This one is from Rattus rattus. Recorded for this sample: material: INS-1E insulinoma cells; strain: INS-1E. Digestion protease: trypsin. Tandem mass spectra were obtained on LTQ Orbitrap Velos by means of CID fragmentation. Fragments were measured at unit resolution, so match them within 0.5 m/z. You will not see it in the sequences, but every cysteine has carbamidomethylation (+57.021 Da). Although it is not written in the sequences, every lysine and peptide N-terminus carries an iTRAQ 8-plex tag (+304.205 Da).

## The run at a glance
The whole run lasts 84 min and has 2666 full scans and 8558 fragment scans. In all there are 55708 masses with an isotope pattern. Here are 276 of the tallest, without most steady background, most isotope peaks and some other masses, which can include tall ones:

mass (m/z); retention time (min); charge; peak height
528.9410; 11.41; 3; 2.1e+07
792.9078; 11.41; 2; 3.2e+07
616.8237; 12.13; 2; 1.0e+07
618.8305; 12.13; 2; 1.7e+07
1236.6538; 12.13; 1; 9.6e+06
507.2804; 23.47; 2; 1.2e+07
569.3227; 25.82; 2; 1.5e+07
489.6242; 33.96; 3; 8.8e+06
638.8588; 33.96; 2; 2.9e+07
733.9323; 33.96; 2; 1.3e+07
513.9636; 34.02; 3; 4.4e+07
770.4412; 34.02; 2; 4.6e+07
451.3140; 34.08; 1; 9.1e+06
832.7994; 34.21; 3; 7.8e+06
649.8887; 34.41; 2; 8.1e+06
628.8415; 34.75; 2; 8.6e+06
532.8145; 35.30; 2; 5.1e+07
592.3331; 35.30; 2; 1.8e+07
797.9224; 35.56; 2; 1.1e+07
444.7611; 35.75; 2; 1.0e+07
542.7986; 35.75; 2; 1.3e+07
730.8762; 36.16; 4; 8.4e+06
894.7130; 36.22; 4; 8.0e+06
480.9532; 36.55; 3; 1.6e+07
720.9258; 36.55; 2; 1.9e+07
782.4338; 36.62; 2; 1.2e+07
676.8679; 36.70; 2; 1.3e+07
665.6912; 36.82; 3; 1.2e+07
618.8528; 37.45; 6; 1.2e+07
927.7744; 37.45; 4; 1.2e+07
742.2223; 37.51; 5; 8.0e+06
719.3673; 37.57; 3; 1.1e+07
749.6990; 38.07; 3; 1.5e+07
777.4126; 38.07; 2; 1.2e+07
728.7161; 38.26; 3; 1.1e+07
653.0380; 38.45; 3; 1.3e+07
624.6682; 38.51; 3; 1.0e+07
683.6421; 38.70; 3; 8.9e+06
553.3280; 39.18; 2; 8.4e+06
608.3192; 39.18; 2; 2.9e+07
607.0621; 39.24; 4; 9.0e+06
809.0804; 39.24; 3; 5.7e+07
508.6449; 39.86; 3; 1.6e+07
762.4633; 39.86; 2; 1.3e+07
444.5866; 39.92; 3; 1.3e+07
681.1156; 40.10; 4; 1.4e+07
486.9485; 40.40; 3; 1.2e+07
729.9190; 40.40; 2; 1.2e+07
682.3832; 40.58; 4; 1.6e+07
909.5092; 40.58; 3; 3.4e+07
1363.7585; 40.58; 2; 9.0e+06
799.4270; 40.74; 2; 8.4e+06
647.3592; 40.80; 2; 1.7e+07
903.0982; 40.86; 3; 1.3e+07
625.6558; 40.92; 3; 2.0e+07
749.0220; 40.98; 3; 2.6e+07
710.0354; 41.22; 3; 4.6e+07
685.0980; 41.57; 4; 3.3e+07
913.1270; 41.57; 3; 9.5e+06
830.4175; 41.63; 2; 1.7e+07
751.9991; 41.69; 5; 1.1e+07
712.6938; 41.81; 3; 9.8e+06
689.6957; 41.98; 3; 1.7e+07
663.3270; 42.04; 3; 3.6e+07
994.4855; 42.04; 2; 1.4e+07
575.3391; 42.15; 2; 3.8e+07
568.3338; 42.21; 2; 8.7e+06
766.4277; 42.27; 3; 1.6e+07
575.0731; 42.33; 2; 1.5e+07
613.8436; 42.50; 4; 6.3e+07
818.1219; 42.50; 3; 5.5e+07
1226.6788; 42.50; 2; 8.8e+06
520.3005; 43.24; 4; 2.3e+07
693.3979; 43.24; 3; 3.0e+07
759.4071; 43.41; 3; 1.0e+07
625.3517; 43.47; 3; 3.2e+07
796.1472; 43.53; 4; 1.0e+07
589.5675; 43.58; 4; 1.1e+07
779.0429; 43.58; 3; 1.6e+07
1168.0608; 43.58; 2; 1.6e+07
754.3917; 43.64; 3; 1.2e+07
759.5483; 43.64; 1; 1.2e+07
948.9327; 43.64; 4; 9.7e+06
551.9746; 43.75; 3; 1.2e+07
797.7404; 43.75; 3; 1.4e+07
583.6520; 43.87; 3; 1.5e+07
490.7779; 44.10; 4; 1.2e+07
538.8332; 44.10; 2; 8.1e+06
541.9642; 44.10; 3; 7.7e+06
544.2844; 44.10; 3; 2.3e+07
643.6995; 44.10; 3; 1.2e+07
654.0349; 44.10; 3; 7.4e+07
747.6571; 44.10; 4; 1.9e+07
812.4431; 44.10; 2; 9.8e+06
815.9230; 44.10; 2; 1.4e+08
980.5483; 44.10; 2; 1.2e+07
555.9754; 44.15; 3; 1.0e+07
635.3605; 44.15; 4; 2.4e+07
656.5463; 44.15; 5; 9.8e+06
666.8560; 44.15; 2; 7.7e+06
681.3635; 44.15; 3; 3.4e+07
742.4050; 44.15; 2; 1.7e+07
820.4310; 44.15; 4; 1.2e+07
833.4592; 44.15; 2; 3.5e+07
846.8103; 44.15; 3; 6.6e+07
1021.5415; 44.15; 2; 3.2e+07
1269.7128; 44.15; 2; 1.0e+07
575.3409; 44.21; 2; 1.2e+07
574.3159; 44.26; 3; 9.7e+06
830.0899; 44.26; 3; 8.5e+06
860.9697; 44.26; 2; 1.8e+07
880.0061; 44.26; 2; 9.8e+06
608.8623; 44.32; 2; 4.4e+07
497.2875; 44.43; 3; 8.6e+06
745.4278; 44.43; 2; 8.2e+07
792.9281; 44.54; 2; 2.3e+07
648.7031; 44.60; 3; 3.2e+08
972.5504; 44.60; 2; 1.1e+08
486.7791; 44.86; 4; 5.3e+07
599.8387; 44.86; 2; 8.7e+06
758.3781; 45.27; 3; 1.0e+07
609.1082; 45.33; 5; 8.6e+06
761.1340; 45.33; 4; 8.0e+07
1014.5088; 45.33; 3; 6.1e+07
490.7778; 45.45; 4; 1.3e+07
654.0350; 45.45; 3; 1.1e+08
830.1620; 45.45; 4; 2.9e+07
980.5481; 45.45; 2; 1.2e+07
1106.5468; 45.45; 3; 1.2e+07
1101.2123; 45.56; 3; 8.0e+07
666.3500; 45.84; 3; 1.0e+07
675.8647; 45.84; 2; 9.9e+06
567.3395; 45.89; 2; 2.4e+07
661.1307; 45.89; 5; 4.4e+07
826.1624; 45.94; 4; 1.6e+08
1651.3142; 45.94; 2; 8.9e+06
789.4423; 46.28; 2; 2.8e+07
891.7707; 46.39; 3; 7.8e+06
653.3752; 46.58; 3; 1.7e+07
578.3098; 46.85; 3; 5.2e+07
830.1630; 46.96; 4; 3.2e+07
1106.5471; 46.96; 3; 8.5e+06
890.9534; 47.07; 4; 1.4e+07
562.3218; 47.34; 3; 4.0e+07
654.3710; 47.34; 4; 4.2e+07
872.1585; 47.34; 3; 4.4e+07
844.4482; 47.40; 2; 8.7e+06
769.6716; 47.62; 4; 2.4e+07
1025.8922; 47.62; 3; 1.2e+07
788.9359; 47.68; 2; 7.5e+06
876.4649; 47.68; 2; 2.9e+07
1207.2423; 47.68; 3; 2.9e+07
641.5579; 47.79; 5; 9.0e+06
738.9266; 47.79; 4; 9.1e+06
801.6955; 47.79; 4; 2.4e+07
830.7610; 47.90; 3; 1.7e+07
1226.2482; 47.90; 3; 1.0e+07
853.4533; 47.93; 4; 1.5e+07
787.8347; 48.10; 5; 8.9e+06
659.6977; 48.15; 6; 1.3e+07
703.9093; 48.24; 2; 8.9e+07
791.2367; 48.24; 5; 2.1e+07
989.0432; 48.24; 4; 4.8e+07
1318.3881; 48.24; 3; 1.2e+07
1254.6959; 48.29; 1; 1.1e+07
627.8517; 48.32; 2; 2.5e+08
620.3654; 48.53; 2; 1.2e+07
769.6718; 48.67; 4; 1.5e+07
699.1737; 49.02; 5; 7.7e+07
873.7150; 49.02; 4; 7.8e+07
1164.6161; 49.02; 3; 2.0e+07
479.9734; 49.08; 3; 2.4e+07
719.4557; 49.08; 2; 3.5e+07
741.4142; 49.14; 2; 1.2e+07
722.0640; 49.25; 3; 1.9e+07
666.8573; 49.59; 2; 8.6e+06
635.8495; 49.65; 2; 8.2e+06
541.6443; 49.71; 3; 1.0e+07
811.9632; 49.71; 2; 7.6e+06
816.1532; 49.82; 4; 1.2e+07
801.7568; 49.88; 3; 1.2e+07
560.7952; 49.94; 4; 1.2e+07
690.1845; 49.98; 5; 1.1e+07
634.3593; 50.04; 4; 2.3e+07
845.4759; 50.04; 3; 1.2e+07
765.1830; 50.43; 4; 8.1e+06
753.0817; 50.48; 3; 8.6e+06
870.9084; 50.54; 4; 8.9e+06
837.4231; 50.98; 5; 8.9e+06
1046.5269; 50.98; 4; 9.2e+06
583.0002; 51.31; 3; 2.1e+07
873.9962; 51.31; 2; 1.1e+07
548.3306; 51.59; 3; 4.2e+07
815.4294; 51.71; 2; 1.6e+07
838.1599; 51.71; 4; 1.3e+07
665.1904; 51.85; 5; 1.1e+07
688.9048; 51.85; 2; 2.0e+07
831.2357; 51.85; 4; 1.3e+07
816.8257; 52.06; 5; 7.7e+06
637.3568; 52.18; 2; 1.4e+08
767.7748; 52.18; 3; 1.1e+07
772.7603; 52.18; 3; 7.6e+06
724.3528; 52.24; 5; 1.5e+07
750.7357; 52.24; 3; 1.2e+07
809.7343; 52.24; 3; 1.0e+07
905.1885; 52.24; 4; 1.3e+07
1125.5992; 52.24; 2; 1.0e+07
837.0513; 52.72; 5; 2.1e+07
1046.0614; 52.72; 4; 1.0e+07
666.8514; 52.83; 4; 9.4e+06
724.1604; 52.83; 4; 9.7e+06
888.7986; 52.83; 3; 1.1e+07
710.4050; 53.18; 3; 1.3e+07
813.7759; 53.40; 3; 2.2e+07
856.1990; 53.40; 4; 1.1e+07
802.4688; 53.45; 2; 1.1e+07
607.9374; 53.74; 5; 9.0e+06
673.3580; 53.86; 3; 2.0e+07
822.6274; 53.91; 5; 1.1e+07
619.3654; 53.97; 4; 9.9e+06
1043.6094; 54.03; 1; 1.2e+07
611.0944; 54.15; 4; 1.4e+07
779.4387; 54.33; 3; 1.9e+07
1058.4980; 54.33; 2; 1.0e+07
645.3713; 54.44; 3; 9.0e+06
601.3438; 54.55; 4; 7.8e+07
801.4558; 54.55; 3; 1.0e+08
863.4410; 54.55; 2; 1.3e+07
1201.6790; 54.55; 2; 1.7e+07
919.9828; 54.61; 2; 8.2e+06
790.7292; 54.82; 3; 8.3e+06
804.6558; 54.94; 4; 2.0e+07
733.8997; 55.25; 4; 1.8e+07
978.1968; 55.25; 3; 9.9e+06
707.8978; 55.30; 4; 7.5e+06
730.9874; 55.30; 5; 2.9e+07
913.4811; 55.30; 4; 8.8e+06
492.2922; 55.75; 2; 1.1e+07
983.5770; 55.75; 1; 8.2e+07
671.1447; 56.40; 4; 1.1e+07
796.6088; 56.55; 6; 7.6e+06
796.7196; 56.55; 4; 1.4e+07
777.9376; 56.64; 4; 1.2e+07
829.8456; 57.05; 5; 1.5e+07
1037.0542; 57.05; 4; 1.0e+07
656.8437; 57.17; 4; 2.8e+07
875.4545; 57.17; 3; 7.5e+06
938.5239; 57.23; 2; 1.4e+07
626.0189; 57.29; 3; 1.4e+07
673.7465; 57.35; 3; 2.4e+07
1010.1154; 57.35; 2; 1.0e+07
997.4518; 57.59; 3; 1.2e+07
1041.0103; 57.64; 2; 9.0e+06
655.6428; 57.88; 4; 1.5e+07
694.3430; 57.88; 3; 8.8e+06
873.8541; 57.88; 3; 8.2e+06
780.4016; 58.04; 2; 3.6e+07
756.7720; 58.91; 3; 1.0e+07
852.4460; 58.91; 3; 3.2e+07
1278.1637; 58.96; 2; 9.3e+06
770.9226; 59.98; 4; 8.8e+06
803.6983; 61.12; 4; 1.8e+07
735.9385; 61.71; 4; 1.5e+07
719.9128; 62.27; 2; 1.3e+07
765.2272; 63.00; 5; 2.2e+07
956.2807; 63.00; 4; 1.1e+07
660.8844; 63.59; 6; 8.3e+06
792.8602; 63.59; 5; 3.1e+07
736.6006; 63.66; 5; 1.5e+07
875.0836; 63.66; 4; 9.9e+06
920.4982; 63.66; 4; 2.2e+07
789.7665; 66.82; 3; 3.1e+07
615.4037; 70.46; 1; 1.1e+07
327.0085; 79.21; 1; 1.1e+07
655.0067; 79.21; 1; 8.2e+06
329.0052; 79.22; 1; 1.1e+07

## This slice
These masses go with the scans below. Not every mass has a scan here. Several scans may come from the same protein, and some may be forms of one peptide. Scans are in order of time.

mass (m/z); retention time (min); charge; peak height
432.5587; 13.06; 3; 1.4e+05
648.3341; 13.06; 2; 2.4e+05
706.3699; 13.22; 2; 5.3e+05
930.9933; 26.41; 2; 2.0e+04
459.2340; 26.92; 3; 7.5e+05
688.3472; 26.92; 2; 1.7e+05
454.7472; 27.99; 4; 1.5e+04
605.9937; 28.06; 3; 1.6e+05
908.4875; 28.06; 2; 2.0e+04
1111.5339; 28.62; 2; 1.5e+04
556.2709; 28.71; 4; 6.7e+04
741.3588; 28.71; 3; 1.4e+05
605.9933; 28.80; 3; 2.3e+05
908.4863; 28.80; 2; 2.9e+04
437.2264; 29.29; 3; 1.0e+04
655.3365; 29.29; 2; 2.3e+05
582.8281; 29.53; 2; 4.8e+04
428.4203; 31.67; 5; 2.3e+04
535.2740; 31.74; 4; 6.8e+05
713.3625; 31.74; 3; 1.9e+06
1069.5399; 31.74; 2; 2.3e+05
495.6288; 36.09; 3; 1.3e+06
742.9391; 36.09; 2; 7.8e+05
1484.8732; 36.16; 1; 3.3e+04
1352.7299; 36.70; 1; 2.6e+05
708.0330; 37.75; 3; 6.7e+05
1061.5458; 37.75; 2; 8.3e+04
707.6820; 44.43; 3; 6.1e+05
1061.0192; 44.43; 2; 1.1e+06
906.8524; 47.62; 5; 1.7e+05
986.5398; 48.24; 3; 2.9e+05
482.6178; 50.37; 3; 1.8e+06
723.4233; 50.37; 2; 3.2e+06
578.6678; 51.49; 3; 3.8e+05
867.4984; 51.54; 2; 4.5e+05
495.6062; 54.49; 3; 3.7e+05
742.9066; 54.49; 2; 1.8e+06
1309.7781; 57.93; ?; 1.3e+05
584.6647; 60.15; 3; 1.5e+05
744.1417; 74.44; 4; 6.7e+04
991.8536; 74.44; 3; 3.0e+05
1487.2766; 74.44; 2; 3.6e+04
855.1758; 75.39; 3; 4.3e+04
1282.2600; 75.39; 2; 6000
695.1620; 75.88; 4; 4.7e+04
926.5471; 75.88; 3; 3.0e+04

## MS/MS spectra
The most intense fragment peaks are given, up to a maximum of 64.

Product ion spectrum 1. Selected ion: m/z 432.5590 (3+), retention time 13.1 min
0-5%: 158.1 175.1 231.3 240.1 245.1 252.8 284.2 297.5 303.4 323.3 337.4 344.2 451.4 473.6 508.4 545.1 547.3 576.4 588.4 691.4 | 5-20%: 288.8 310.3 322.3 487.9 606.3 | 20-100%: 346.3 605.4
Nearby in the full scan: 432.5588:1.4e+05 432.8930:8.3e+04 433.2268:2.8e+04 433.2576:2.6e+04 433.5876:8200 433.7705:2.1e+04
Marked peaks: 346.3 [b3 2+] | 605.4 [y5] | 322.3 [y2] | 487.9 [b6 2+] | 606.3 [y5 isotope] | 288.8 [b2 2+] | 691.4 [b3]
Best hit: RDDPGEFR
Posterior probability: 99%
Competing matches: none in contention
Source protein: E3 ubiquitin-protein ligase (Hectd1, D3ZLS5, Rattus norvegicus)

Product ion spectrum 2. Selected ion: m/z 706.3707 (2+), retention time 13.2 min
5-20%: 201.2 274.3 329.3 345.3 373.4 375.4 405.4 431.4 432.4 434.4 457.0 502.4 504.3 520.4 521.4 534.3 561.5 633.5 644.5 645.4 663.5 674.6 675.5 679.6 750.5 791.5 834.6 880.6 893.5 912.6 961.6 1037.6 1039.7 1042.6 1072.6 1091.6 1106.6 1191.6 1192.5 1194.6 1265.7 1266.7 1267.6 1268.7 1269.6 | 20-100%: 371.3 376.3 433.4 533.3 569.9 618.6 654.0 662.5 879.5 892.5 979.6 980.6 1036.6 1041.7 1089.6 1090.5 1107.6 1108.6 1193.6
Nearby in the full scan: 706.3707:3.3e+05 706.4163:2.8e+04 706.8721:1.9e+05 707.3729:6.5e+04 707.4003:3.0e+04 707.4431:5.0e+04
Marked peaks: 979.6 [y9] | 433.4 [b1] | 980.6 [y9 isotope] | 533.3 [y5] | 892.5 [y8] | 662.5 [y6] | 879.5 [b5] | 750.5 [b4] | 644.5 [y6-H2O] | 534.3 [y5 isotope] | 520.4 [b2] | 791.5 [y7] | 663.5 [y6 isotope] | 434.4 [b1 isotope] | 502.4 [b2-H2O] | 880.6 [b5 isotope] | 893.5 [y8 isotope] | 961.6 [y9-H2O] | 405.4 [a1] | 345.3 [y3]
Best hit: QSTEESTIGR
Posterior probability: 98%
Competing matches: none in contention
Source protein: Solute carrier family 39 member 10 (Slc39a10, D4A517, Rattus norvegicus)

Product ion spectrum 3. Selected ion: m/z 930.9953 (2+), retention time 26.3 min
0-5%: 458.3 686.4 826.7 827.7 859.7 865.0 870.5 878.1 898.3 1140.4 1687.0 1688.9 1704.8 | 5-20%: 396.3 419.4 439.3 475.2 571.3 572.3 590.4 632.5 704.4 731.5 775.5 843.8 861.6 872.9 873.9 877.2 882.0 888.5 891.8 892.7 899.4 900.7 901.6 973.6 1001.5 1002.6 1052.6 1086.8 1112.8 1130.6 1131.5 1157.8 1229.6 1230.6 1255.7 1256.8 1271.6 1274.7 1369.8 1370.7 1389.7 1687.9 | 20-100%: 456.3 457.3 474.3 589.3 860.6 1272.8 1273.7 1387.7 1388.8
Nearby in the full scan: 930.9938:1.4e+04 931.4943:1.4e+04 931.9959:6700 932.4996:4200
Marked peaks: 474.3 [y4] | 589.3 [y5] | 457.3 [y4-NH3] | 860.6 [b5] | 456.3 [y4-H2O] | 590.4 [y5 isotope] | 475.2 [y4 isotope] | 419.4 [b1] | 1271.6 [b9] | 1086.8 [b7] | 572.3 [y5-NH3] | 1369.8 [b10-NH3] | 843.8 [b13 2+ or b5-NH3] | 1157.8 [b8] | 731.5 [b4] | 861.6 [b5 isotope] | 973.6 [b6] | 571.3 [y5-H2O] | 632.5 [b3] | 870.5 [y8-NH3] | 686.4 [y6-NH3]
Best hit: NGRVEIIANDQGNR via the M+1 peak
Posterior probability: 40%
Competing matches: AVDLPRNMEADAVR - 25%
Source protein: Endoplasmic reticulum chaperone BiP (Hspa5, P06761, Rattus norvegicus), if the peptide is right

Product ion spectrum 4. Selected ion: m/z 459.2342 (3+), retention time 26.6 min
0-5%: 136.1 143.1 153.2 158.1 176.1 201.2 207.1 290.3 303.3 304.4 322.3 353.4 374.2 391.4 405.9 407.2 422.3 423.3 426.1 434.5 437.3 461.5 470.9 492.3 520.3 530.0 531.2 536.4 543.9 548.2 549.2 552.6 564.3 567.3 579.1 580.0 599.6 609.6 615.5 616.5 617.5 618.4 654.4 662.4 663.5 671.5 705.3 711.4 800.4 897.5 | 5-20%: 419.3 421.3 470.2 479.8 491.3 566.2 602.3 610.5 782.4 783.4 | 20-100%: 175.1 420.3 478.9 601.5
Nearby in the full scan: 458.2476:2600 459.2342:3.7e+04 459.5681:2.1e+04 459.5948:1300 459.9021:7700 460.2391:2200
Marked peaks: 478.9 [y7 2+] | 420.3 [b1] | 601.5 [b7 2+] | 175.1 [y1] | 566.2 [y4] | 491.3 [b2] | 421.3 [b1 isotope] | 705.3 [y5-NH3] | 405.9 [b4 2+] | 548.2 [y4-H2O] | 158.1 [y1-NH3] | 567.3 [y4 isotope] | 437.3 [y3] | 136.1 [imm(Y)] | 543.9 [b6 2+] | 654.4 [b3] | 492.3 [b2 isotope] | 549.2 [y4-H2O isotope]
Best hit: DAYREFDR
Posterior probability: 99%
Competing matches: none in contention
Source protein: Rho GTPase activating protein 1 (Arhgap1, A0A0G2JYR5, Rattus norvegicus)

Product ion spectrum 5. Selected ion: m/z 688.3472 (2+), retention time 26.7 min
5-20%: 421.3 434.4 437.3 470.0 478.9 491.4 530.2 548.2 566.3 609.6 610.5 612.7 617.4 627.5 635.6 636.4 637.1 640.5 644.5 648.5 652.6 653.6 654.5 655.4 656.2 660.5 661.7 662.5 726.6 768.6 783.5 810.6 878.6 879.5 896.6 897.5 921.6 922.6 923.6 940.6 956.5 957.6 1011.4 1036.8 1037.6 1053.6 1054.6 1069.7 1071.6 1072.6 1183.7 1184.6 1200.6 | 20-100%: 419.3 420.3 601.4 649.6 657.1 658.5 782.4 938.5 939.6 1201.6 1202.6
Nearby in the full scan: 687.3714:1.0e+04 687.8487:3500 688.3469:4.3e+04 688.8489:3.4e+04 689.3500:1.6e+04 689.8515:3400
Same neutral mass as scan 4, at another charge and at about the same time. Recurring here: scan 4's b1, b2, b3, b7 2+, y3, y4 and y7 2+.
Marked peaks: 1201.6 [b7] | 420.3 [b1] | 1202.6 [b7 isotope] | 939.6 [b5] | 601.4 [b7 2+] | 419.3 [y3-H2O] | 478.9 [y7 2+] | 956.5 [y7] | 940.6 [b5 isotope] | 437.3 [y3] | 921.6 [b5-H2O] | 1184.6 [b7-NH3] | 654.5 [b3] | 1183.7 [b7-H2O] | 957.6 [y7 isotope] | 566.3 [y4] | 810.6 [b4] | 421.3 [b1 isotope] | 491.4 [b2] | 1069.7 [b6-NH3] | 655.4 [b3 isotope]
Best hit: DAYREFDR
Posterior probability: 95%
Competing matches: none in contention
Source protein: Rho GTPase activating protein 1 (Arhgap1, A0A0G2JYR5, Rattus norvegicus)

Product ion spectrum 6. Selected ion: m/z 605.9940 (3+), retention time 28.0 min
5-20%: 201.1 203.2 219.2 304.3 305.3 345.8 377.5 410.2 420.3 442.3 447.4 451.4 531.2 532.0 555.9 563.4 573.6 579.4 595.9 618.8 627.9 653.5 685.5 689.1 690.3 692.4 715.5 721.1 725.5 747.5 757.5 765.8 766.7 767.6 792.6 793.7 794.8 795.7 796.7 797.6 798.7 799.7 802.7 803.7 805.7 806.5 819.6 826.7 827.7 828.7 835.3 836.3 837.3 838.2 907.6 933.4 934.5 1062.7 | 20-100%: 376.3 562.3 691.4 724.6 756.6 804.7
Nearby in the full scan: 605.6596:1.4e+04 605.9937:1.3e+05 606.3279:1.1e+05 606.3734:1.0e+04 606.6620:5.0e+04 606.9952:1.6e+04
Marked peaks: 562.3 [b3] | 691.4 [b4] | 376.3 [b1] | 627.9 [y7 2+] | 933.4 [b6] | 721.1 [y9 2+] | 447.4 [b2] | 442.3 [y4 2+] | 1062.7 [b7] | 377.5 [b1 isotope] | 692.4 [b4 isotope] | 934.5 [b6 isotope] | 304.3 [y2 2+] | 685.5 [y8 2+]
Best hit: AADELEEM[Oxidation]KR
Posterior probability: 99%
Competing matches: none in contention
Source protein: Transcription elongation factor A protein-like 1 (Tceal1, Q5PPP3, Rattus norvegicus)

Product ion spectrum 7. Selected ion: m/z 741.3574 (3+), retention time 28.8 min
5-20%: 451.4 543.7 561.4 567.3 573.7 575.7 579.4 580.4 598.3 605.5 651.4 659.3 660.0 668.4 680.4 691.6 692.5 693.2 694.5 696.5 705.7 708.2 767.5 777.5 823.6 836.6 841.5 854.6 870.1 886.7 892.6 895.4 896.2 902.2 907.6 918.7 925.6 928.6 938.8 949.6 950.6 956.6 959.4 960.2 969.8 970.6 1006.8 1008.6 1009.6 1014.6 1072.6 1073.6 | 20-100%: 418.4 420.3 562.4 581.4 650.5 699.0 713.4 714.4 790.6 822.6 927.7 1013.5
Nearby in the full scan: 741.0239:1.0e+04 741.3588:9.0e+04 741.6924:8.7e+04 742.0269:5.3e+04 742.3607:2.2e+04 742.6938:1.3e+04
Marked peaks: 650.5 [b3-H2O] | 562.4 [y2-NH3] | 420.3 [b1] | 1013.5 [y6] | 822.6 [b12 2+] | 579.4 [y2] | 1072.6 [b7] | 691.6 [b10 2+] | 767.5 [b4] | 925.6 [b6] | 841.5 [y4] | 451.4 [y1] | 902.2 [y13 2+] | 1014.6 [y6 isotope] | 694.5 [y3] | 886.7 [b13 2+] | 567.3 [b2] | 668.4 [b3] | 651.4 [b3-H2O isotope] | 605.5 [b8 2+] | 561.4 [y2-H2O] | 956.6 [y5] | 1073.6 [b7 isotope] | 580.4 [y2 isotope] | 836.6 [b5-H2O] | 907.6 [b6-H2O]
Best hit: DFTVSAM[Oxidation]HGDM[Oxidation]DQK
Posterior probability: 99%
Competing matches: none in contention
Source protein: RNA helicase (Eif4a1, F7F7A6, Rattus norvegicus)

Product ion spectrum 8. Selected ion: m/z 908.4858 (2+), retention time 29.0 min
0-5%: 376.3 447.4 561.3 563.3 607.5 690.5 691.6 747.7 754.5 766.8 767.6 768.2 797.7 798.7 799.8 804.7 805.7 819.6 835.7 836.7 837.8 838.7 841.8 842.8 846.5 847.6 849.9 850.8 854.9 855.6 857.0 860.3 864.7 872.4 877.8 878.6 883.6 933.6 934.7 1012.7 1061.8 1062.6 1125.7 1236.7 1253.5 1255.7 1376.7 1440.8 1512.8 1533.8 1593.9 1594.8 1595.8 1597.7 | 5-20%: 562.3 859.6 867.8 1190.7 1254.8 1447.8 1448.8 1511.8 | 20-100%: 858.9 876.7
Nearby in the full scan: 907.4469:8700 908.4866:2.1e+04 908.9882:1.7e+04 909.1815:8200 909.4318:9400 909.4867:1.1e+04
The same neutral mass as scan 6, at another charge. Recurring here: that scan's b1, b3, b4, b6 and b7.
Marked peaks: 562.3 [b3] | 1254.8 [y7] | 691.6 [b4] | 376.3 [b1] | 933.6 [b6] | 1062.6 [b7] | 1255.7 [y7 isotope] | 563.3 [b3 isotope] | 754.5 [y3] | 934.7 [b6 isotope] | 607.5 [y2]
Best hit: AADELEEM[Oxidation]KR
Posterior probability: 90%
Competing matches: none in contention
Source protein: Transcription elongation factor A protein-like 1 (Tceal1, Q5PPP3, Rattus norvegicus)

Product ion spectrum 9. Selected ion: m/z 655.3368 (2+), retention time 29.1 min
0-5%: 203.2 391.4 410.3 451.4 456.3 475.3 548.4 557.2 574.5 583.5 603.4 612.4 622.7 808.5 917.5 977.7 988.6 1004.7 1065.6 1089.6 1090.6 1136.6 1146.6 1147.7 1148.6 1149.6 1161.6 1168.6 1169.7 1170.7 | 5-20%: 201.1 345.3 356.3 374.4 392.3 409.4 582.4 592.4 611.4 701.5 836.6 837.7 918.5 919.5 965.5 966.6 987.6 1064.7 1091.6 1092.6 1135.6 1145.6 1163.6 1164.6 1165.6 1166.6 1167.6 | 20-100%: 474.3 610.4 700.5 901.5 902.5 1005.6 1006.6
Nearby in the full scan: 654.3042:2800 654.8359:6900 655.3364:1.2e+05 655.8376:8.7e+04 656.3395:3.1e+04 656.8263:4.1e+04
Marked peaks: 901.5 [y7-NH3] | 700.5 [y6] | 610.4 [b2] | 474.3 [y4] | 902.5 [y7-NH3 isotope] | 965.5 [b5] | 836.6 [b4] | 701.5 [y6 isotope] | 345.3 [y3] | 918.5 [y7] | 592.4 [b2-H2O] | 392.3 [b1] | 1064.7 [b6] | 1135.6 [b7] | 582.4 [a2] | 966.6 [b5 isotope] | 919.5 [y7 isotope] | 837.7 [b4 isotope] | 611.4 [b2 isotope] | 1136.6 [b7 isotope] | 603.4 [y5] | 475.3 [y4 isotope] | 456.3 [y4-H2O] | 808.5 [a4] | 1065.6 [b6 isotope]
Best hit: SW[Dioxidation]PEEVAR
Posterior probability: 90%
Competing matches: none in contention
Source protein: [histone H3]-lysine(4) N-methyltransferase (Setd1a, A0A0G2K6T6, Rattus norvegicus)

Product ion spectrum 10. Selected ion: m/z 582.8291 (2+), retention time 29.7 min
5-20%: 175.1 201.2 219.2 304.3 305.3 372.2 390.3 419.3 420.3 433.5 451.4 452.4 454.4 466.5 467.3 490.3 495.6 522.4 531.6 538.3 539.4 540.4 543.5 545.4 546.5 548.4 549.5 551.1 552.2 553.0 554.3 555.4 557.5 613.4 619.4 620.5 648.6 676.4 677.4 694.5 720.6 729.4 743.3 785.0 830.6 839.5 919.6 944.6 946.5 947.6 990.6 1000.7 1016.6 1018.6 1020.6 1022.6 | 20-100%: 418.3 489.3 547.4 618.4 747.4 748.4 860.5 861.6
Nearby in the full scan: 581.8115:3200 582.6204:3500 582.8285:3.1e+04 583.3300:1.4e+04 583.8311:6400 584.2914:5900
Marked peaks: 747.4 [y7] | 418.3 [b1 or y4] | 489.3 [y5] | 618.4 [y6] | 547.4 [b2] | 748.4 [y7 isotope] | 676.4 [b3] | 619.4 [y6 isotope] | 390.3 [a1] | 919.6 [b6] | 830.6 [b5-H2O] | 490.3 [y5 isotope] | 648.6 [a3] | 677.4 [b3 isotope] | 990.6 [b7] | 175.1 [y1]
Best hit: LEEATAAR
Posterior probability: 95%
Competing matches: none in contention
Source protein: Macoilin (Maco1, Q4V7D3, Rattus norvegicus)

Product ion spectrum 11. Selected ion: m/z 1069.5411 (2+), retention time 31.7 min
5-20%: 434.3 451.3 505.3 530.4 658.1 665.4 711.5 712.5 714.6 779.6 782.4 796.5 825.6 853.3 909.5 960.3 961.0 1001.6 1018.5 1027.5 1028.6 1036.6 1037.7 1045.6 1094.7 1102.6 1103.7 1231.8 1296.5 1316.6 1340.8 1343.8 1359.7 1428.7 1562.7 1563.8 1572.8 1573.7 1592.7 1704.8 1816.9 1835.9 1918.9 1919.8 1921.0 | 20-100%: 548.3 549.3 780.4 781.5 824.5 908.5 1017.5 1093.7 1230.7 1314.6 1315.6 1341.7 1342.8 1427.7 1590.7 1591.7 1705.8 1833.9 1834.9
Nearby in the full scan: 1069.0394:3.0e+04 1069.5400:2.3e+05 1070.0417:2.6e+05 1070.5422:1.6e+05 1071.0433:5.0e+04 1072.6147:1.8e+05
Marked peaks: 548.3 [y2] | 780.4 [b4] | 1314.6 [b9] | 1591.7 [b11 isotope] | 1590.7 [b11] | 1315.6 [b9 isotope] | 1341.7 [y9-NH3] | 824.5 [y4] | 1093.7 [y7] | 908.5 [b5] | 781.5 [b4 isotope] | 1342.8 [y9-NH3 isotope] | 1705.8 [y12 isotope] | 1427.7 [b10] | 1230.7 [y8] | 549.3 [y2 isotope] | 1094.7 [y7 isotope] | 1704.8 [y12] | 1102.6 [b7] | 711.5 [y3] | 1428.7 [b10 isotope] | 434.3 [b1] | 451.3 [y1] | 1036.6 [y6] | 1045.6 [b6] | 825.6 [y4 isotope] | 1103.7 [b7 isotope] | 1573.7 [b11-NH3] | 1037.7 [y6 isotope] | 909.5 [b5 isotope] | 505.3 [b2] | 1231.8 [y8 isotope] | 1340.8 [y9-H2O] | 1027.5 [b6-H2O] | 1562.7 [a11] | 1572.8 [b11-H2O] | 853.3 [y12 2+] | 665.4 [b3] | 1296.5 [b9-H2O] | 714.6 [b10 2+] | 658.1 [b9 2+] | 530.4 [y2-H2O] | 712.5 [y3 isotope]
Best hit: EACDQHGPDIYPK
Posterior probability: 99%
Competing matches: none in contention
Source protein: Oxygen-dependent coproporphyrinogen-III oxidase, mitochondrial (Cpox, Q3B7D0, Rattus norvegicus)

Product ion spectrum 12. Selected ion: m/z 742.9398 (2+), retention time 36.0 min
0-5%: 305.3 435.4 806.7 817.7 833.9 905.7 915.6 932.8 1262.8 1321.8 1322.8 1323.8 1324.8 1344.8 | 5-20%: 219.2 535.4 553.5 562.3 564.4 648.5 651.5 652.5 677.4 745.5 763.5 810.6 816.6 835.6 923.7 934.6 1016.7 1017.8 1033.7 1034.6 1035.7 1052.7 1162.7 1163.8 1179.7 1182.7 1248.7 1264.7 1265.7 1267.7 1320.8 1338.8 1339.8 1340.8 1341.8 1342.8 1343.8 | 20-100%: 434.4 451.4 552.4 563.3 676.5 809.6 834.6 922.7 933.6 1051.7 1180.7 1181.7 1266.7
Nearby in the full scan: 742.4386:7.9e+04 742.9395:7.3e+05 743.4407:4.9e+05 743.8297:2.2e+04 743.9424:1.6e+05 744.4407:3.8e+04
Marked peaks: 563.3 [b2] | 933.6 [b6] | 809.6 [y5] | 676.5 [b3] | 552.4 [y2] | 434.4 [b1] | 1051.7 [y7] | 834.6 [b5] | 922.7 [y6] | 451.4 [y1] | 651.5 [y3] | 934.6 [b6 isotope] | 816.6 [b5-H2O] | 763.5 [b4] | 1052.7 [y7 isotope] | 1034.6 [b7] | 810.6 [y5 isotope] | 677.4 [b3 isotope] | 745.5 [b4-H2O] | 1016.7 [b7-H2O] | 835.6 [b5 isotope] | 564.4 [b2 isotope] | 923.7 [y6 isotope] | 535.4 [a2] | 553.5 [y2 isotope] | 648.5 [a3] | 1033.7 [y7-H2O] | 1035.7 [b7 isotope] | 1017.8 [b7-H2O isotope] | 652.5 [y3 isotope] | 915.6 [b6-H2O] | 435.4 [b1 isotope] | 817.7 [b5-H2O isotope]
Best hit: EELSAVTK
Posterior probability: 99%
Competing matches: none in contention
Source protein: Marker of proliferation Ki-67 (Mki67, D4A0Y6, Rattus norvegicus)

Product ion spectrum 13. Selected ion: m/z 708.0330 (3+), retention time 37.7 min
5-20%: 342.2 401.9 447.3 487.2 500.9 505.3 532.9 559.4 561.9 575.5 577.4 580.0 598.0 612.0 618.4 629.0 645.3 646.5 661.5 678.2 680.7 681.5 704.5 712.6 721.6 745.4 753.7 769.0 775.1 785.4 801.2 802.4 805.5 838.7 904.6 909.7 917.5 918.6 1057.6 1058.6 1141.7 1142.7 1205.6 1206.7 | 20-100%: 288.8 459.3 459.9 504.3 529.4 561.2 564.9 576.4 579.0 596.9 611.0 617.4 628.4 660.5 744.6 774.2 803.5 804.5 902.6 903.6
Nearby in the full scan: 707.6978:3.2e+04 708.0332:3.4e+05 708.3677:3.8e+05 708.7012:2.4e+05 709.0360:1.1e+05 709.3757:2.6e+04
Marked peaks: 803.5 [y8] | 611.0 [b8 2+] | 576.4 [b2] | 902.6 [y9] | 459.3 [b5 2+] | 504.3 [y5] | 660.5 [b9 2+] | 561.2 [b7 2+] | 903.6 [y9 isotope] | 617.4 [y6] | 804.5 [y8 isotope] | 744.6 [b11-H2O 2+] | 774.2 [y15 2+] | 288.8 [b2 2+] | 917.5 [b5 or b15 2+] | 1205.6 [y12] | 577.4 [b2 isotope] | 801.2 [b12-H2O 2+] | 1058.6 [y11] | 505.3 [y5 isotope] | 618.4 [y6 isotope] | 753.7 [b11 2+] | 532.9 [b6 2+] | 1206.7 [y12 isotope] | 447.3 [y4] | 785.4 [b4-NH3 or y8-H2O] | 401.9 [b4 2+] | 704.5 [y7] | 645.3 [a3] | 559.4 [b2-NH3] | 487.2 [y5-NH3] | 838.7 [b13 2+]
Best hit: RDPEDM[Oxidation]GVVVSLGTGNR
Posterior probability: 99%
Competing matches: none in contention
Source protein: Double-stranded RNA-specific adenosine deaminase (Adar, P55266, Rattus norvegicus)

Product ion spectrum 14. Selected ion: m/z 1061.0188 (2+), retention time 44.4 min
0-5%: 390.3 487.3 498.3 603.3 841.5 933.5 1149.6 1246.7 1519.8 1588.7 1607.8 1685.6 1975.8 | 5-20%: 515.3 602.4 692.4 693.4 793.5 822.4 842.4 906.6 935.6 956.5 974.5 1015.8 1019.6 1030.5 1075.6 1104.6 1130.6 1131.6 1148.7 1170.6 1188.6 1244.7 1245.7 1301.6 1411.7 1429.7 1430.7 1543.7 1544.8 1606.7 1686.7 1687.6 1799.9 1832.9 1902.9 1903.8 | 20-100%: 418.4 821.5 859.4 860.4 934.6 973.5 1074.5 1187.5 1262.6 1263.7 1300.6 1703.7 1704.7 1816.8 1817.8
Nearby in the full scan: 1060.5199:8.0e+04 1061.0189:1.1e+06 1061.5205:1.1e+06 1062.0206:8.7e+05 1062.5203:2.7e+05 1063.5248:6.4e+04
Marked peaks: 859.4 [y7] | 1703.7 [y14] | 934.6 [b5] | 1262.6 [b8] | 821.5 [b4] | 1187.5 [y10] | 1704.7 [y14 isotope] | 1074.5 [y9] | 973.5 [y8] | 860.4 [y7 isotope] | 418.4 [b1 or y3] | 1300.6 [y11] | 1263.7 [b8 isotope] | 1188.6 [y10 isotope] | 1686.7 [y14-NH3] | 935.6 [b5 isotope] | 1543.7 [y13] | 1148.7 [b7] | 1075.6 [y9 isotope] | 515.3 [y4] | 1301.6 [y11 isotope] | 692.4 [b3] | 974.5 [y8 isotope] | 1130.6 [b7-H2O] | 1244.7 [b8-H2O] | 822.4 [b4 isotope] | 602.4 [y5] | 842.4 [y7-NH3] | 1687.6 [y14-NH3 isotope] | 1429.7 [y12] | 793.5 [a4] | 1606.7 [b11] | 956.5 [y8-NH3] | 1544.8 [y13 isotope] | 906.6 [a5] | 1832.9 [b13] | 1030.5 [b6-NH3] | 1019.6 [a6] | 693.4 [b3 isotope] | 1411.7 [y12-H2O] | 1430.7 [y12 isotope] | 1170.6 [y10-NH3] | 841.5 [y7-H2O] | 1607.8 [b11 isotope] | 1149.6 [b7 isotope] | 1519.8 [b10] | 603.3 [y5 isotope] | 1685.6 [y14-H2O] | 487.3 [y8 2+] | 390.3 [a1] | 498.3 [y4-NH3] | 1588.7 [b11-H2O]
Best hit: ICNEILTNPCSPENR
Posterior probability: 99%
Competing matches: none in contention
Source protein: Non-SMC condensin I complex, subunit G (Ncapg, D3ZD72, Rattus norvegicus)

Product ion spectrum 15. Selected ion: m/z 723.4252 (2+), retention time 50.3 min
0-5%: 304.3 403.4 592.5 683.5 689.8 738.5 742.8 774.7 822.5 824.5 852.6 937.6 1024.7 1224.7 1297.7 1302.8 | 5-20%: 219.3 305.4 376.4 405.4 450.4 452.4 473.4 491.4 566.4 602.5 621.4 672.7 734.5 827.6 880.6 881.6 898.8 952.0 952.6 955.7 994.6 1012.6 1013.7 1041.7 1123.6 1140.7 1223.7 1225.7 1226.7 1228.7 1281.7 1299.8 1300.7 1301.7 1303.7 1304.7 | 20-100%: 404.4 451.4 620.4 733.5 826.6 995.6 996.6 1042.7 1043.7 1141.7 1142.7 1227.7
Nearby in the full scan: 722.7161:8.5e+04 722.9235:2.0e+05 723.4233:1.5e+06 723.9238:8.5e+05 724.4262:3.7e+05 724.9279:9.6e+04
Marked peaks: 451.4 [y1] | 995.6 [b6] | 1042.7 [y6] | 404.4 [b1] | 996.6 [b6 isotope] | 620.4 [b3] | 1043.7 [y6 isotope] | 826.6 [y4] | 733.5 [b4] | 880.6 [b5] | 566.4 [y2] | 452.4 [y1 isotope] | 955.7 [y5] | 376.4 [a1] | 491.4 [b2] | 602.5 [b3-H2O] | 827.6 [y4 isotope] | 621.4 [b3 isotope] | 734.5 [b4 isotope] | 473.4 [b2-H2O] | 405.4 [b1 isotope] | 881.6 [b5 isotope] | 592.5 [a3] | 937.6 [y5-H2O] | 852.6 [a5] | 1024.7 [y6-H2O]
Best hit: VSELFDK
Posterior probability: 99%
Competing matches: none in contention
Source protein: Sorting nexin (Snx6, F7FPM8, Rattus norvegicus)

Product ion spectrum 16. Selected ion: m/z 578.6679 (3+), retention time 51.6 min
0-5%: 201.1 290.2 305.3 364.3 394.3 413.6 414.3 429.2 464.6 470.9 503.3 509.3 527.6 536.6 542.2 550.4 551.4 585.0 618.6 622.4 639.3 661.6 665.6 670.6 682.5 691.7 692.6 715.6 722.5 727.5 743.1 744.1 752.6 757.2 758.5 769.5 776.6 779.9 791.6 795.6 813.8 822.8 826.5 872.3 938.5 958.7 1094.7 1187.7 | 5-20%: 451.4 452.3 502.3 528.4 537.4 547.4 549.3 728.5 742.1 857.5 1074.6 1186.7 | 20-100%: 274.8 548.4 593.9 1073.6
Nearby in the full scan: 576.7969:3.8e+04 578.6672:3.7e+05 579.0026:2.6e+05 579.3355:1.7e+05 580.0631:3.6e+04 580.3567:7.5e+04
Marked peaks: 548.4 [y2] | 1073.6 [b6] | 593.9 [b7 2+] | 274.8 [y2 2+] | 1186.7 [b7] | 537.4 [a2 or b6 2+] | 452.3 [b1] | 451.4 [y1] | 549.3 [y2 isotope] | 547.4 [b2-H2O] | 528.4 [b6-H2O 2+] | 728.5 [b3] | 1074.6 [b6 isotope] | 857.5 [b4] | 1187.7 [b7 isotope] | 661.6 [y3] | 776.6 [y4]
Best hit: FLYETDIPK
Posterior probability: 99%
Competing matches: none in contention
Source protein: Marker of proliferation Ki-67 (Mki67, D4A0Y6, Rattus norvegicus)

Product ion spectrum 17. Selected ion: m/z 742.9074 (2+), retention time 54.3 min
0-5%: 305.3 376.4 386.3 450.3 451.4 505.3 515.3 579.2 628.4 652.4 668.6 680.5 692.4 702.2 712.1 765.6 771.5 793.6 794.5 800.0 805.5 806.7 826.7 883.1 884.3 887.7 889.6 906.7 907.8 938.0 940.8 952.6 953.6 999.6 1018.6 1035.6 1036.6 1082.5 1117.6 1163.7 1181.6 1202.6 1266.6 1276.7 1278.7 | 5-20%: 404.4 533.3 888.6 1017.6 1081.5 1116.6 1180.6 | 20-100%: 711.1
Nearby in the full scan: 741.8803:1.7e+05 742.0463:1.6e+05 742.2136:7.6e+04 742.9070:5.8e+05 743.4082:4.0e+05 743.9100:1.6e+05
Marked peaks: 1017.6 [b6-H2O] | 404.4 [b1] | 1081.5 [y8] | 533.3 [b2] | 888.6 [b5-H2O] | 952.6 [y7] | 793.6 [b4] | 1035.6 [b6] | 680.5 [b3] | 1018.6 [b6-H2O isotope] | 906.7 [b5] | 692.4 [y5] | 1082.5 [y8 isotope] | 450.3 [y3] | 889.6 [b5-H2O isotope] | 1036.6 [b6 isotope] | 953.6 [y7 isotope] | 907.8 [b5 isotope] | 794.5 [b4 isotope]
Best hit: VEFILEQM[Oxidation]R
Posterior probability: 99%
Competing matches: none in contention
Source protein: 26S proteasome non-ATPase regulatory subunit 12 (Psmd12, Q5XIC6, Rattus norvegicus)

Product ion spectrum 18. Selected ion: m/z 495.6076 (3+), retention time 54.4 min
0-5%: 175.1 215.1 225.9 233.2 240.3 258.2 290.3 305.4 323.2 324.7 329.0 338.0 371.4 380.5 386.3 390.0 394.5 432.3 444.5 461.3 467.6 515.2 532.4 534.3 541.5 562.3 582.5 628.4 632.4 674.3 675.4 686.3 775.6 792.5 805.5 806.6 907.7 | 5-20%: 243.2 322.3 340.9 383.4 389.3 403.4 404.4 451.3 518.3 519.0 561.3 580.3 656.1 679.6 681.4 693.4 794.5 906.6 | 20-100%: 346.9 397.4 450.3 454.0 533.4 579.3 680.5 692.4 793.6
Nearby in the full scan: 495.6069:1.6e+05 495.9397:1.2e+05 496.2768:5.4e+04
The same neutral mass as scan 17, at another charge and at about the same time. Recurring here: that scan's b2, b3, b4, b5, y3 and y5.
Marked peaks: 579.3 [y4] | 692.4 [y5] | 680.5 [b3] | 793.6 [b4] | 397.4 [b4 2+] | 450.3 [y3] | 454.0 [b5 2+] | 346.9 [y5 2+] | 533.4 [b2] | 693.4 [y5 isotope] | 580.3 [y4 isotope] | 794.5 [b4 isotope] | 681.4 [b3 isotope] | 322.3 [y2] | 340.9 [b3 2+] | 656.1 [b8 2+] | 403.4 [y6 2+] | 906.6 [b5] | 451.3 [y3 isotope] | 561.3 [y4-H2O] | 805.5 [y6] | 175.1 [y1] | 675.4 [y5-NH3] | 534.3 [b2 isotope] | 290.3 [y4 2+] | 541.5 [y8 2+] | 582.5 [b7 2+] | 907.7 [b5 isotope] | 775.6 [b4-H2O] | 806.6 [y6 isotope]
Best hit: VEFILEQM[Oxidation]R
Posterior probability: 99%
Competing matches: none in contention
Source protein: 26S proteasome non-ATPase regulatory subunit 12 (Psmd12, Q5XIC6, Rattus norvegicus)

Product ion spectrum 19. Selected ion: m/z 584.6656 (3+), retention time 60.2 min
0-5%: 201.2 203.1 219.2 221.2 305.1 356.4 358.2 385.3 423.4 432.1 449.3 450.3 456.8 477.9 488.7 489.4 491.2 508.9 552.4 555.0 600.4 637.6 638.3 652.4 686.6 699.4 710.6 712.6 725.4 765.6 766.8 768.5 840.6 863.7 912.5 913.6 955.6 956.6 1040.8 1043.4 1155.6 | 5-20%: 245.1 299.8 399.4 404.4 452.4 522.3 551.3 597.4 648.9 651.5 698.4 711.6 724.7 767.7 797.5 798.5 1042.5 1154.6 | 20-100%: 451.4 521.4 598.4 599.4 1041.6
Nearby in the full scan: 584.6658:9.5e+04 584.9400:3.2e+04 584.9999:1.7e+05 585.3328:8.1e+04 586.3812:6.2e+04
Marked peaks: 598.4 [y2] | 451.4 [y1] | 1041.6 [b6] | 521.4 [b6 2+] | 599.4 [y2 isotope] | 797.5 [b4] | 1042.5 [b6 isotope] | 651.5 [b8 2+] | 1154.6 [b7] | 399.4 [b4 2+] | 698.4 [b3] | 711.6 [y3] | 404.4 [b1] | 798.5 [b4 isotope] | 452.4 [y1 isotope] | 299.8 [y2 2+] | 551.3 [b2] | 456.8 [b5 2+] | 912.5 [b5] | 1155.6 [b7 isotope] | 955.6 [y5] | 699.4 [b3 isotope] | 712.6 [y3 isotope] | 913.6 [b5 isotope] | 956.6 [y5 isotope] | 840.6 [y4] | 552.4 [b2 isotope]
Best hit: VM[Oxidation]FVDEIFK
Posterior probability: 99%
Competing matches: none in contention
Source protein: E3 ubiquitin-protein ligase UHRF (Uhrf2, A0ABK0LZ93, Rattus norvegicus)

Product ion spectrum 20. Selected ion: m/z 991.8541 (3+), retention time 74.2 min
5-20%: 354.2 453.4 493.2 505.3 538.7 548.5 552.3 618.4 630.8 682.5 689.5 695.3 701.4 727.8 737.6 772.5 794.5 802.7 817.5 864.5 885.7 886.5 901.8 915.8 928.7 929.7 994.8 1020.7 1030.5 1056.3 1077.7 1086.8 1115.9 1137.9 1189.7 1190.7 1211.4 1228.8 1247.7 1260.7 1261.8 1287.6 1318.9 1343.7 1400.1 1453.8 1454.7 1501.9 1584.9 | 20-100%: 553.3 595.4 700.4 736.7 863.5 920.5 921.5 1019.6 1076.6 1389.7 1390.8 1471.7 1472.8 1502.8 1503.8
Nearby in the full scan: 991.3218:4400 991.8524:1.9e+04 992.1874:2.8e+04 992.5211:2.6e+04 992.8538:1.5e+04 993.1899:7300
Marked peaks: 1502.8 [b11] | 920.5 [y7] | 1503.8 [b11 isotope] | 1471.7 [y12] | 700.4 [y5] | 736.7 [y12 2+] | 1472.8 [y12 isotope] | 1019.6 [y8] | 863.5 [y6] | 1389.7 [b10] | 595.4 [b8 2+] | 921.5 [y7 isotope] | 1076.6 [b7] | 1390.8 [b10 isotope] | 553.3 [y4] | 1453.8 [y12-H2O] | 1318.9 [b21 2+] | 1189.7 [b8] | 1137.9 [b18 2+] | 1020.7 [y8 isotope] | 1454.7 [y12-H2O isotope] | 701.4 [y5 isotope] | 1260.7 [b9] | 817.5 [b5] | 1211.4 [b19 2+] | 1077.7 [b7 isotope] | 1056.3 [b17 2+] | 618.4 [b3] | 1190.7 [b8 isotope] | 505.3 [b2] | 689.5 [b4] | 1584.9 [y13] | 682.5 [y5-H2O] | 928.7 [b14 2+]
Best hit: EALAQCVLAEIPQQVVGYFNTYR
Posterior probability: 99%
Competing matches: none in contention
Source protein: Copine 3 (Cpne3, D3ZLA3, Rattus norvegicus)

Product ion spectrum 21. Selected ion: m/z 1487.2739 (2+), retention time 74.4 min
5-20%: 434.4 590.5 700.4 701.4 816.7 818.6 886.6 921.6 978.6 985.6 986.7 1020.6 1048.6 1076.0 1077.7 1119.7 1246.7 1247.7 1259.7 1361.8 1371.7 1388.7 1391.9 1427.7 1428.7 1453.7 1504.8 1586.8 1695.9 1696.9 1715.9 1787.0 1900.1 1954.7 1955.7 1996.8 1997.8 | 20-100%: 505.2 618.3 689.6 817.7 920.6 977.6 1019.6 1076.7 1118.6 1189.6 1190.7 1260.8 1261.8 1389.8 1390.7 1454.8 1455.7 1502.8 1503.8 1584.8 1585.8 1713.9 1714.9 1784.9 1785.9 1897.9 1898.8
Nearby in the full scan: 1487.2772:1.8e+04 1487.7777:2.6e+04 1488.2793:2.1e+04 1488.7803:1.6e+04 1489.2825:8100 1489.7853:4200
The same neutral mass as scan 20, at another charge and at about the same time. The peaks in common include scan 20's b8, b9, b10, b11, y5, y7, y8 and y13.
Marked peaks: 1389.8 [b10] | 1584.8 [y13] | 1189.6 [b8] | 1260.8 [b9] | 1784.9 [y15] | 1585.8 [y13 isotope] | 1502.8 [b11] | 1713.9 [y14] | 1714.9 [y14 isotope] | 1076.7 [b7] | 1390.7 [b10 isotope] | 1503.8 [b11 isotope] | 1785.9 [y15 isotope] | 618.3 [b3] | 920.6 [y7] | 689.6 [b4] | 1019.6 [y8] | 1898.8 [y16 isotope] | 1190.7 [b8 isotope] | 977.6 [b6] | 1454.8 [y12-NH3] | 1455.7 [y12-NH3 isotope] | 1261.8 [b9 isotope] | 1897.9 [y16] | 817.7 [b5] | 1118.6 [y9] | 505.2 [b2] | 921.6 [y7 isotope] | 700.4 [y5] | 434.4 [b1] | 1246.7 [y10] | 1453.7 [y12-H2O] | 1048.6 [a7] | 818.6 [b5 isotope] | 1696.9 [y14-NH3] | 1077.7 [b7 isotope] | 1996.8 [y17] | 1695.9 [y14-H2O] | 1020.6 [y8 isotope] | 1361.8 [a10] | 1119.7 [y9 isotope] | 1247.7 [y10 isotope] | 1371.7 [b10-H2O] | 1997.8 [y17 isotope] | 978.6 [b6 isotope] | 701.4 [y5 isotope] | 590.5 [a3]
Best hit: EALAQCVLAEIPQQVVGYFNTYR
Posterior probability: 99%
Competing matches: none in contention
Source protein: Copine 3 (Cpne3, D3ZLA3, Rattus norvegicus)

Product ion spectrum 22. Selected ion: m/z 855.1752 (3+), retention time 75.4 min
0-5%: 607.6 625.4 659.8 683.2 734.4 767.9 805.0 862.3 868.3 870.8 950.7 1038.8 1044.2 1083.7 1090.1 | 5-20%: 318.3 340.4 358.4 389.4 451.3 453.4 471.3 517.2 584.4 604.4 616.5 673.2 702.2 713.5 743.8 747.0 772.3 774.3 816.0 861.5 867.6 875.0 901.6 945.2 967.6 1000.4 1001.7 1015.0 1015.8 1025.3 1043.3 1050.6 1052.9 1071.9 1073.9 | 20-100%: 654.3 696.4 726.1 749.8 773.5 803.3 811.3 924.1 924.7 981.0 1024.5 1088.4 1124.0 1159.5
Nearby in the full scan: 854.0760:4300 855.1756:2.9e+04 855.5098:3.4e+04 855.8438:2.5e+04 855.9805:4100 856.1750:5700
Marked peaks: 981.0 [b12 2+ or y16 2+] | 1088.4 [b15 2+] | 1124.0 [b16 2+] | 1024.5 [b13 2+] | 1159.5 [b17 2+] | 924.1 [b11 2+] | 803.3 [b9 2+] | 604.4 [y7] | 867.6 [b10 2+] | 517.2 [y6] | 389.4 [y4] | 1052.9 [b14 2+] | 318.3 [y3]
Best hit: QAVITKELIEIISGAAALD
Posterior probability: 99%
Competing matches: none in contention
Source protein: ATP synthase F(1) complex subunit gamma, mitochondrial (Atp5f1c, P35435, Rattus norvegicus)

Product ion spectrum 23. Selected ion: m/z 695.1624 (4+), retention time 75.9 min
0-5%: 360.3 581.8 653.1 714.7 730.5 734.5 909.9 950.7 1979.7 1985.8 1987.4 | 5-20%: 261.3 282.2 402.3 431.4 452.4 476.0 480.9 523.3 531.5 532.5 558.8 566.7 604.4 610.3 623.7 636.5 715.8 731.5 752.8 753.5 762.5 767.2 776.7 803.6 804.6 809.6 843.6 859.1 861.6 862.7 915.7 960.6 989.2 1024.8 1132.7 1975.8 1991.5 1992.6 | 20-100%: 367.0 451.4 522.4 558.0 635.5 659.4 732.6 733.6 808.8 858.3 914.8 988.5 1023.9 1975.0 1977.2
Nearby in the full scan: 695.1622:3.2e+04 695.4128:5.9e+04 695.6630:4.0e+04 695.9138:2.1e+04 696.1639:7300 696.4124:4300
Marked peaks: 732.6 [y4] | 1975.0 [b16] | 522.4 [y2] | 451.4 [y1] | 858.3 [b14 2+] | 808.8 [b13 2+] | 988.5 [b16 2+] | 1023.9 [b17 2+] | 914.8 [b15 2+] | 733.6 [y4 isotope] | 367.0 [y4 2+] | 635.5 [y3] | 861.6 [b6] | 803.6 [y5] | 623.7 [b10 2+] | 523.3 [y2 isotope] | 762.5 [b5] | 532.5 [y7 2+] | 452.4 [y1 isotope] | 960.6 [b7] | 531.5 [b8 2+] | 1132.7 [b9] | 767.2 [y11 2+] | 476.0 [y6 2+] | 636.5 [y3 isotope] | 431.4 [b6 2+] | 604.4 [b3] | 480.9 [b7 2+] | 843.6 [b6-H2O] | 862.7 [b6 isotope] | 804.6 [y5 isotope] | 402.3 [y5 2+] | 909.9 [y14 2+] | 714.7 [y4-H2O] | 950.7 [y6]
Best hit: AEVTGVVTALEQLVLM[Oxidation]APLAK
Posterior probability: 99%
Competing matches: none in contention
Source protein: E3 ubiquitin-protein ligase RNF10 (Rnf10, Q5XI59, Rattus norvegicus)

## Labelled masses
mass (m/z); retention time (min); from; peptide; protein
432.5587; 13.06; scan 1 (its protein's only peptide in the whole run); RDDPGEFR; Hectd1 (rests on one peptide)
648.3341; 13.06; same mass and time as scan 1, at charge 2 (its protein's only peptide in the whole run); RDDPGEFR; Hectd1 (rests on one peptide)
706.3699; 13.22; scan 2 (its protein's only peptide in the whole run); QSTEESTIGR; Slc39a10 (rests on one peptide)
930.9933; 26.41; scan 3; NGRVEIIANDQGNR via the M+1 peak (only a guess); Hspa5, if the peptide is right
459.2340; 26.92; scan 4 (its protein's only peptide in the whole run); DAYREFDR; Arhgap1 (rests on one peptide)
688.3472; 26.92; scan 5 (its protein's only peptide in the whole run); DAYREFDR; Arhgap1 (rests on one peptide)
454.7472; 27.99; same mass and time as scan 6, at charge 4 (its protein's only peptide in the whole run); AADELEEM[Oxidation]KR; Tceal1 (rests on one peptide)
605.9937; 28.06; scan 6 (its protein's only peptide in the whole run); AADELEEM[Oxidation]KR; Tceal1 (rests on one peptide)
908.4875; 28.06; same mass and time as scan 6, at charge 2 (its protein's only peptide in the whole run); AADELEEM[Oxidation]KR; Tceal1 (rests on one peptide)
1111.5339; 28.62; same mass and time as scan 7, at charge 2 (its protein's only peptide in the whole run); DFTVSAM[Oxidation]HGDM[Oxidation]DQK; Eif4a1 (rests on one peptide)
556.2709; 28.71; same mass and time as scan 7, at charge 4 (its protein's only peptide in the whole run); DFTVSAM[Oxidation]HGDM[Oxidation]DQK; Eif4a1 (rests on one peptide)
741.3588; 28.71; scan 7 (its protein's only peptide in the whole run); DFTVSAM[Oxidation]HGDM[Oxidation]DQK; Eif4a1 (rests on one peptide)
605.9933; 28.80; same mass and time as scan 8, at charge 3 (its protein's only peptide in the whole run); AADELEEM[Oxidation]KR; Tceal1 (rests on one peptide)
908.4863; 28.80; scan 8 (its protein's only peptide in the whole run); AADELEEM[Oxidation]KR; Tceal1 (rests on one peptide)
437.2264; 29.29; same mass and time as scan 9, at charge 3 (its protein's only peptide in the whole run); SW[Dioxidation]PEEVAR; Setd1a (rests on one peptide)
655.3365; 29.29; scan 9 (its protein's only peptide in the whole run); SW[Dioxidation]PEEVAR; Setd1a (rests on one peptide)
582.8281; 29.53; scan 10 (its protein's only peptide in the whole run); LEEATAAR; Maco1 (rests on one peptide)
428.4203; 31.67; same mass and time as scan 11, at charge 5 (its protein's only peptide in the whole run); EACDQHGPDIYPK; Cpox (rests on one peptide)
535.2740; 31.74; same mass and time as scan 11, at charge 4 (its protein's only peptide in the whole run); EACDQHGPDIYPK; Cpox (rests on one peptide)
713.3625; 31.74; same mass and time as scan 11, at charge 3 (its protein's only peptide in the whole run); EACDQHGPDIYPK; Cpox (rests on one peptide)
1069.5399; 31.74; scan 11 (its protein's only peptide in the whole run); EACDQHGPDIYPK; Cpox (rests on one peptide)
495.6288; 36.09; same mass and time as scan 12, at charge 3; EELSAVTK; Mki67
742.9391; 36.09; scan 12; EELSAVTK; Mki67
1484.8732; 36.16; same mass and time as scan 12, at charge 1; EELSAVTK; Mki67
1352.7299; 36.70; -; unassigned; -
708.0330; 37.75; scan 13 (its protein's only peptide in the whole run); RDPEDM[Oxidation]GVVVSLGTGNR; Adar (rests on one peptide)
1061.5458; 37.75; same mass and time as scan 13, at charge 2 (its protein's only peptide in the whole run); RDPEDM[Oxidation]GVVVSLGTGNR; Adar (rests on one peptide)
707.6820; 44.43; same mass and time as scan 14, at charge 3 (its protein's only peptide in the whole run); ICNEILTNPCSPENR; Ncapg (rests on one peptide)
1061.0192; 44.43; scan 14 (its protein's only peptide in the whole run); ICNEILTNPCSPENR; Ncapg (rests on one peptide)
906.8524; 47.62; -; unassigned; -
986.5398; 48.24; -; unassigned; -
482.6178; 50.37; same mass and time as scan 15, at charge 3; VSELFDK; Snx6
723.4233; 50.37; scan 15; VSELFDK; Snx6
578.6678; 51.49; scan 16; FLYETDIPK; Mki67
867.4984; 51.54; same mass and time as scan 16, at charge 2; FLYETDIPK; Mki67
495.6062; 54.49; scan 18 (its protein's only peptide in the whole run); VEFILEQM[Oxidation]R; Psmd12 (rests on one peptide)
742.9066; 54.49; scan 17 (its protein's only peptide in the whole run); VEFILEQM[Oxidation]R; Psmd12 (rests on one peptide)
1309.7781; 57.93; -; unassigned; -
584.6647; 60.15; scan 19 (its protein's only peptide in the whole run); VM[Oxidation]FVDEIFK; Uhrf2 (rests on one peptide)
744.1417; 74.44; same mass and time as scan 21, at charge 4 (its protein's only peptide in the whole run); EALAQCVLAEIPQQVVGYFNTYR; Cpne3 (rests on one peptide)
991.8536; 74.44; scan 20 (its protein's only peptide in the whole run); EALAQCVLAEIPQQVVGYFNTYR; Cpne3 (rests on one peptide)
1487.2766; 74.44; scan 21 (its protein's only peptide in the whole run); EALAQCVLAEIPQQVVGYFNTYR; Cpne3 (rests on one peptide)
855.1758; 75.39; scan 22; QAVITKELIEIISGAAALD; Atp5f1c
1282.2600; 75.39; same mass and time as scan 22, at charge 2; QAVITKELIEIISGAAALD; Atp5f1c
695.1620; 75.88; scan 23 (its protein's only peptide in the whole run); AEVTGVVTALEQLVLM[Oxidation]APLAK; Rnf10 (rests on one peptide)
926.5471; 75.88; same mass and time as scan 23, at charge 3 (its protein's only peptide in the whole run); AEVTGVVTALEQLVLM[Oxidation]APLAK; Rnf10 (rests on one peptide)

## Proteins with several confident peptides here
- Scans 12 and 16: 2 peptides of Marker of proliferation Ki-67 (Mki67, D4A0Y6, Rattus norvegicus). These scans cover residues 550-558 and 1029-1036 of its 3121 residues.